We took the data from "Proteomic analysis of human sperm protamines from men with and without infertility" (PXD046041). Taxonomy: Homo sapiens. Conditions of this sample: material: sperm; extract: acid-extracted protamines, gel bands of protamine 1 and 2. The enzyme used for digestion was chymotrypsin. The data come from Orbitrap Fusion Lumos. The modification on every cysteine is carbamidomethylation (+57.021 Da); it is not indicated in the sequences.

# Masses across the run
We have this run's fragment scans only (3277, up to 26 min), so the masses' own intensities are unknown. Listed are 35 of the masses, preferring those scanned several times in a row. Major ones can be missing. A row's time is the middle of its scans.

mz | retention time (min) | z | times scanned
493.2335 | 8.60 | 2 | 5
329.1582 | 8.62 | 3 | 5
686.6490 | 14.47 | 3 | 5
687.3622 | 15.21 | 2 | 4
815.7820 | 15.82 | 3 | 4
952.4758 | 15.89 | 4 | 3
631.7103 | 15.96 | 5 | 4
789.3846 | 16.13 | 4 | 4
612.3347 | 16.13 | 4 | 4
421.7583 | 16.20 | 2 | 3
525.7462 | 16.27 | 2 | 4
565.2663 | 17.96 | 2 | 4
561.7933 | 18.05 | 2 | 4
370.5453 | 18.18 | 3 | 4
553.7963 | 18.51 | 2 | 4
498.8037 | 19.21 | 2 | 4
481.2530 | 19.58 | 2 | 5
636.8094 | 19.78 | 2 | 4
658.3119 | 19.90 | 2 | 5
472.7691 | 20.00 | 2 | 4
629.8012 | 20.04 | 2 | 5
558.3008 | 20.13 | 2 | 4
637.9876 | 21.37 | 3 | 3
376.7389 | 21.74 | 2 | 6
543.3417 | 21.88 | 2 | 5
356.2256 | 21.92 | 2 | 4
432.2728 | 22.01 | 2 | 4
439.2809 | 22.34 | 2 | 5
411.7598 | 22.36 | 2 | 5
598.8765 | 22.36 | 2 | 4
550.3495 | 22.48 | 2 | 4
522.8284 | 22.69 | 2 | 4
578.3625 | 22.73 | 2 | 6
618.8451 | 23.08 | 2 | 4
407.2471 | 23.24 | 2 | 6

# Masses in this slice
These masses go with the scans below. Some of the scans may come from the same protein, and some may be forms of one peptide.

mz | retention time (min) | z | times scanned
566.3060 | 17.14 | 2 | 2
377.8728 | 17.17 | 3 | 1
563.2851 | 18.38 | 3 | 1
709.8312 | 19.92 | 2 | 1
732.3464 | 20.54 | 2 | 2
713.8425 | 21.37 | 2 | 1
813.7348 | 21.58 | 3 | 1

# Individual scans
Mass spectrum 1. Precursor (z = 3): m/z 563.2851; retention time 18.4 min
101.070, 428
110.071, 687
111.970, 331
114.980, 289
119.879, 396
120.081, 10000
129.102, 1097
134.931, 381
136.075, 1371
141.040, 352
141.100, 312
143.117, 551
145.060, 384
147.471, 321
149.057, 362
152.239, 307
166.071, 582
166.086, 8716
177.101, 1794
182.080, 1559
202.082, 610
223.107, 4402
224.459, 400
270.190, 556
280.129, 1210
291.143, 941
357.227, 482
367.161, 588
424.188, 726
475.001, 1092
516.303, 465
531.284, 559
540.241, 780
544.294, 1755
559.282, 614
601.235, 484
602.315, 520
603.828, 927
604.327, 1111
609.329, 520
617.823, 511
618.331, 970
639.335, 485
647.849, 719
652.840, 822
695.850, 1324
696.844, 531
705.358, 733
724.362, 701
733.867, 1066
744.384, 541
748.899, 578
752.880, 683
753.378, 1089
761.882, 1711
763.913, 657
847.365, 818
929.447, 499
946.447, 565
Peptide: RISSSKGSLGGGFSSGGF
Match confidence: 0.99
Protein: Keratin, type I cytoskeletal 10 (KRT10, P13645) (or a close relative), a common contaminant
Matched peaks: 120.081 -> imm F, 145.060 -> internal GS, 166.086 -> y1, 202.082 -> internal SGG, 223.107 -> y2, 270.190 -> b2, 280.129 -> y3, 357.227 -> b3, 367.161 -> y4, 531.284 -> b5, 544.294 -> b12^2+, 617.823 -> b13^2+, 695.850 -> b15-H2O^2+, 724.362 -> b16-H2O^2+, 752.880 -> b17-H2O^2+, 753.378 -> b17-H2O^2+ M+1, 761.882 -> b17^2+

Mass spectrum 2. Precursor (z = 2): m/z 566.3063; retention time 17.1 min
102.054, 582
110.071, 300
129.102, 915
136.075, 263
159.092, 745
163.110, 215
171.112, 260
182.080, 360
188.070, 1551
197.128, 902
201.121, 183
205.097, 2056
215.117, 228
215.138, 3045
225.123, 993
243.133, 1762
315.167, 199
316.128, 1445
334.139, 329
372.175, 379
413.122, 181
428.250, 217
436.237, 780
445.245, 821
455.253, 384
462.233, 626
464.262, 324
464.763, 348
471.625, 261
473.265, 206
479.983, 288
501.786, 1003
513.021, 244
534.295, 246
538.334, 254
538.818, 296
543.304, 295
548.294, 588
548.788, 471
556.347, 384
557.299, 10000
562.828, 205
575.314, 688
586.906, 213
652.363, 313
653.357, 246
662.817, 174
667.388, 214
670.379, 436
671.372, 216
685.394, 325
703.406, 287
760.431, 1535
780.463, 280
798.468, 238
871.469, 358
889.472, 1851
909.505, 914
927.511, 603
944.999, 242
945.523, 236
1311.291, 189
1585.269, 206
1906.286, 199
Peptide: ELEGKIKEW
Match confidence: 0.99
Protein: Keratin, type I cytoskeletal 10 (KRT10, P13645) (or a close relative), a common contaminant
Matched peaks: 102.054 -> a1, 159.092 -> imm W, 205.097 -> y1, 215.138 -> a2, 225.123 -> b2-H2O, 243.133 -> b2, 315.167 -> internal EGK, 316.128 -> y2-H2O, 334.139 -> y2, 372.175 -> b3, 428.250 -> internal LEGK, 436.237 -> y7-H2O^2+, 445.245 -> y7^2+, 455.253 -> b8-H2O^2+, 462.233 -> y3, 464.262 -> b8^2+, 464.763 -> b8^2+ M+1, 501.786 -> y8^2+, 557.299 -> b5, 575.314 -> y4, 652.363 -> b6-H2O, 653.357 -> b6-NH3, 670.379 -> b6, 685.394 -> y5-H2O, 703.406 -> y5, 760.431 -> y6, 780.463 -> b7-H2O, 798.468 -> b7, 871.469 -> y7-H2O, 889.472 -> y7, 909.505 -> b8-H2O, 927.511 -> b8

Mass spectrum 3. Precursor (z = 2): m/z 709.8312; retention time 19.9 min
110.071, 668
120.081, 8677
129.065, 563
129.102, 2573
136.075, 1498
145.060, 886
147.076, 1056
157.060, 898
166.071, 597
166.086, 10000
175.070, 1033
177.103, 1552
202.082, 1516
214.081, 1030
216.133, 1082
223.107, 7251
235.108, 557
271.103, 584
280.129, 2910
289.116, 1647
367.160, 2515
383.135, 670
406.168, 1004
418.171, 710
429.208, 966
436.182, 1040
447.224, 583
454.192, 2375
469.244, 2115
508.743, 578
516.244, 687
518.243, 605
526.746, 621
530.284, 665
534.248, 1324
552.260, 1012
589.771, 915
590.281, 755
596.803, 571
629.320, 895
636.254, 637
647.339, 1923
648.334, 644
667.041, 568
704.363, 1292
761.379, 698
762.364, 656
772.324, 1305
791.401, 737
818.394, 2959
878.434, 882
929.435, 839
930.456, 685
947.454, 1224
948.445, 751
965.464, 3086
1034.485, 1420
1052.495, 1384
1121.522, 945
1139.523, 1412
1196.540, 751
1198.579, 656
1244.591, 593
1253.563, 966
Compared with scan 1, this peptide measures about 269.19 Da lighter. Recurring here: that scan's y1, y2, y3 and y4.
Peptide: SSSKGSLGGGFSSGGF
Match confidence: 0.99
Protein: Keratin, type I cytoskeletal 10 (KRT10, P13645) (or a close relative), a common contaminant
Matched peaks: 120.081 -> imm F, 145.060 -> internal GS, 147.076 -> a2, 157.060 -> b2-H2O, 166.086 -> y1, 175.070 -> b2, 202.082 -> internal SGG, 216.133 -> internal SK, 223.107 -> y2, 235.108 -> internal FS, 280.129 -> y3, 289.116 -> internal SSGG, 367.160 -> y4, 429.208 -> b5-H2O, 436.182 -> y5-H2O, 447.224 -> b5, 454.192 -> y5, 516.244 -> b6-H2O, 518.243 -> b12-NH3^2+, 526.746 -> b12^2+, 534.248 -> b6, 589.771 -> b14-H2O^2+, 629.320 -> b7-H2O, 647.339 -> b7, 704.363 -> b8, 761.379 -> b9, 772.324 -> y9, 818.394 -> b10, 947.454 -> b11-H2O, 948.445 -> b11-NH3, 965.464 -> b11, 1034.485 -> b12-H2O, 1052.495 -> b12, 1121.522 -> b13-H2O, 1139.523 -> b13, 1196.540 -> b14, 1244.591 -> y14, 1253.563 -> b15

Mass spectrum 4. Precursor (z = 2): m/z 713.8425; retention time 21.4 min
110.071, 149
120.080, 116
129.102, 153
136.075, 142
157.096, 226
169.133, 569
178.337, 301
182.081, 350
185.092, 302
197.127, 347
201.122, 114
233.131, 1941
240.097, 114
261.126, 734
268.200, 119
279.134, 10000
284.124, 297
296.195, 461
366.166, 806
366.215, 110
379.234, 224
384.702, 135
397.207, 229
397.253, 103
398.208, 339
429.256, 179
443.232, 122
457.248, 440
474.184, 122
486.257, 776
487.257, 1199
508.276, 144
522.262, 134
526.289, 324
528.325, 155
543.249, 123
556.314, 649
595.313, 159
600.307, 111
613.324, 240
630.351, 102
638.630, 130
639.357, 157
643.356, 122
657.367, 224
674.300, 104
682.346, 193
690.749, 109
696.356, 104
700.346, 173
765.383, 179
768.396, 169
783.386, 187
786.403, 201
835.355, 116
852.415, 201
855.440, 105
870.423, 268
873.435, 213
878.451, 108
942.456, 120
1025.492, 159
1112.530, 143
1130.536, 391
Peptide: M(+15.99)LPVVTESSTSPY
Match confidence: 0.98
Protein: Sperm equatorial segment protein 1 (SPESP1, Q6UW49)
Matched peaks: 136.075 -> imm Y, 157.096 -> internal SP-CO, 182.081 -> y1, 185.092 -> internal SP, 197.127 -> b2-CH4SO, 201.122 -> internal VT, 233.131 -> a2, 261.126 -> b2, 279.134 -> y2, 296.195 -> internal PVV, 366.166 -> y3, 457.248 -> b4, 526.289 -> internal PVVTE, 556.314 -> b5, 639.357 -> b6-H2O, 657.367 -> b6, 768.396 -> b7-H2O, 786.403 -> b7, 873.435 -> b8, 942.456 -> b9-H2O, 1130.536 -> b11-H2O

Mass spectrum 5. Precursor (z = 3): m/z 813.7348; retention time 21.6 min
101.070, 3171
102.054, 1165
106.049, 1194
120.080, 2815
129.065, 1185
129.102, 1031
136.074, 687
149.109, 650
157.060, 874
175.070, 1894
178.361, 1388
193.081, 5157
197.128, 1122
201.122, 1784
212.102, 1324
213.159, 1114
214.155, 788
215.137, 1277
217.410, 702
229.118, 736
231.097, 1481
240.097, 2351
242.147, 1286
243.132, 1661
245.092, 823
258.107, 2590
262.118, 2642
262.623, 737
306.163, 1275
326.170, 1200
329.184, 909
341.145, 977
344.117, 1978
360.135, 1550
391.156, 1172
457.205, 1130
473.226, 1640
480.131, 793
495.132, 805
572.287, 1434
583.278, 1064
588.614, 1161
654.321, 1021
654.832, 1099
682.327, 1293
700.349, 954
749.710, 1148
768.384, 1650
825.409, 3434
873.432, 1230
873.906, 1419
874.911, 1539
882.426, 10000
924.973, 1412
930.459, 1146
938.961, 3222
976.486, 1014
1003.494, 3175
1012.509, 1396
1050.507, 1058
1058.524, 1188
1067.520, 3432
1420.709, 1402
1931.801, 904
Peptide: FNEKSKELTTEIDNNIEQISS
Match confidence: 0.99
Protein: Keratin, type I cytoskeletal 10 (KRT10, P13645) (or a close relative), a common contaminant
Matched peaks: 101.070 -> imm Q, 102.054 -> imm E, 106.049 -> y1, 120.080 -> imm F, 175.070 -> y2-H2O, 193.081 -> y2, 197.128 -> internal LT-H2O, 201.122 -> internal IS, 214.155 -> internal QI-CO, 215.137 -> internal LT, 229.118 -> internal ID, 231.097 -> internal TE, 240.097 -> internal EQ-H2O, 242.147 -> internal QI, 243.132 -> internal EL, 245.092 -> b2-NH3, 258.107 -> internal EQ, 262.118 -> b2, 306.163 -> y3, 344.117 -> internal DNN, 391.156 -> b3, 457.205 -> internal IDNN, 654.321 -> b11^2+, 768.384 -> b13^2+, 825.409 -> b14^2+, 873.432 -> b15-H2O^2+, 873.906 -> b15-NH3^2+, 882.426 -> b15^2+, 930.459 -> b16-NH3^2+, 938.961 -> b16^2+, 976.486 -> b8, 1003.494 -> b17^2+, 1058.524 -> b18-H2O^2+, 1067.520 -> b18^2+, 1420.709 -> b12

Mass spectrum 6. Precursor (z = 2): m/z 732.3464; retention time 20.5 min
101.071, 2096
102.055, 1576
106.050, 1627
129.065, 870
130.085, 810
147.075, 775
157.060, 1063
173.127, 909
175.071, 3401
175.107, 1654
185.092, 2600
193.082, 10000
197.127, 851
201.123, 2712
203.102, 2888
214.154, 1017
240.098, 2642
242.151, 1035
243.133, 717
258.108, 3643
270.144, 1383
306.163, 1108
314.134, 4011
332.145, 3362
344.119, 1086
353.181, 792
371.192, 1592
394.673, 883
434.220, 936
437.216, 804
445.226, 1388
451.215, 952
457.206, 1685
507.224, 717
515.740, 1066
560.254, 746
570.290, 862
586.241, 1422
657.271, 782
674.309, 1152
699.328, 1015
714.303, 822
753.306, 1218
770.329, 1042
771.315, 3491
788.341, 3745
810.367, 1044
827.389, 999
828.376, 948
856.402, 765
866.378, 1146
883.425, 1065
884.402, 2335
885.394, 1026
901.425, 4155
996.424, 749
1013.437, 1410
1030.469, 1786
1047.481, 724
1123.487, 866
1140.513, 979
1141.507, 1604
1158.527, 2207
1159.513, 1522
Against scan 5, the neutral mass is about 975.50 Da lighter. The peaks in common include scan 5's y1, y2 and y3.
Peptide: TTEIDNNIEQISS
Match confidence: 0.99
Protein: Keratin, type I cytoskeletal 10 (KRT10, P13645) (or a close relative), a common contaminant
Matched peaks: 101.071 -> imm Q, 102.055 -> imm E, 106.050 -> y1, 173.127 -> internal IS-CO, 175.071 -> y2-H2O, 175.107 -> a2, 185.092 -> b2-H2O, 193.082 -> y2, 201.123 -> internal IS, 203.102 -> b2, 214.154 -> internal QI-CO, 240.098 -> internal EQ-H2O, 242.151 -> internal QI, 243.133 -> internal EI, 258.108 -> internal EQ, 306.163 -> y3, 314.134 -> b3-H2O, 332.145 -> b3, 344.119 -> internal DNN, 353.181 -> internal IEQ-H2O, 371.192 -> internal IEQ, 434.220 -> y4, 445.226 -> b4, 457.206 -> internal IDNN, 560.254 -> b5, 657.271 -> b6-NH3, 770.329 -> b7-H2O, 771.315 -> b7-NH3, 788.341 -> b7, 884.402 -> b8-NH3, 901.425 -> b8, 1013.437 -> b9-NH3, 1030.469 -> b9, 1140.513 -> b10-H2O, 1141.507 -> b10-NH3, 1158.527 -> b10

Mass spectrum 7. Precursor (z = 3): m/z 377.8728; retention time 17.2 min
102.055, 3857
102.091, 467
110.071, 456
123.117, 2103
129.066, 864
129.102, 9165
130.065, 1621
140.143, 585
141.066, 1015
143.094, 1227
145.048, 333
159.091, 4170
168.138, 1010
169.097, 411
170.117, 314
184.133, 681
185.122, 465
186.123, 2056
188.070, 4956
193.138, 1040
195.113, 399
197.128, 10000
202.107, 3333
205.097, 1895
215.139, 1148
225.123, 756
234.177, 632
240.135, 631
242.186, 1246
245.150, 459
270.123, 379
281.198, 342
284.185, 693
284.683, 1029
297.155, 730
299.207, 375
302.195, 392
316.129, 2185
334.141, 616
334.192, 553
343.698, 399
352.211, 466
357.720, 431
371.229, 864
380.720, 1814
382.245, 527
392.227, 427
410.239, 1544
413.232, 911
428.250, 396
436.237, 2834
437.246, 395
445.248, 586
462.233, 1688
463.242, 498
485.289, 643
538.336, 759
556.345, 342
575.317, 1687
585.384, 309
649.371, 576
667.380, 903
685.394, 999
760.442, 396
The same neutral mass as scan 2, in a different charge state and at about the same time. Recurring here: that scan's y1, y2, y3, y4, y6 and y7^2+.
Peptide: ELEGKIKEW
Match confidence: 0.99
Protein: Keratin, type I cytoskeletal 10 (KRT10, P13645) (or a close relative), a common contaminant
Matched peaks: 102.055 -> a1, 159.091 -> imm W, 205.097 -> y1, 215.139 -> a2, 225.123 -> b2-H2O, 299.207 -> internal GKI, 316.129 -> y2-H2O, 334.141 -> y2, 343.698 -> y5-NH3^2+, 352.211 -> y5^2+, 371.229 -> internal IKE, 380.720 -> y6^2+, 428.250 -> internal LEGK, 436.237 -> y7-H2O^2+, 445.248 -> y7^2+, 462.233 -> y3, 575.317 -> y4, 685.394 -> y5-H2O, 760.442 -> y6

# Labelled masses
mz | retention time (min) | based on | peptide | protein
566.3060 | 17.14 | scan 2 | ELEGKIKEW | KRT10 (or a close relative), a contaminant
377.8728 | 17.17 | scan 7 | ELEGKIKEW | KRT10 (or a close relative), a contaminant
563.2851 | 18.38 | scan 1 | RISSSKGSLGGGFSSGGF | KRT10 (or a close relative), a contaminant
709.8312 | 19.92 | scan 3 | SSSKGSLGGGFSSGGF | KRT10 (or a close relative), a contaminant
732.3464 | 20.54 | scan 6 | TTEIDNNIEQISS | KRT10 (or a close relative), a contaminant
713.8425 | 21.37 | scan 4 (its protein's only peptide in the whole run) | M(+15.99)LPVVTESSTSPY | SPESP1 (rests on one peptide)
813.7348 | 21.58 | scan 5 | FNEKSKELTTEIDNNIEQISS | KRT10 (or a close relative), a contaminant

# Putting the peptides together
- Scans 1, 2, 3, 5, 6 and 7: 5 peptides of Keratin, type I cytoskeletal 10 (KRT10, P13645), a common contaminant. These scans cover residues 35-52, 173-181 and 340-360 of its 584 residues.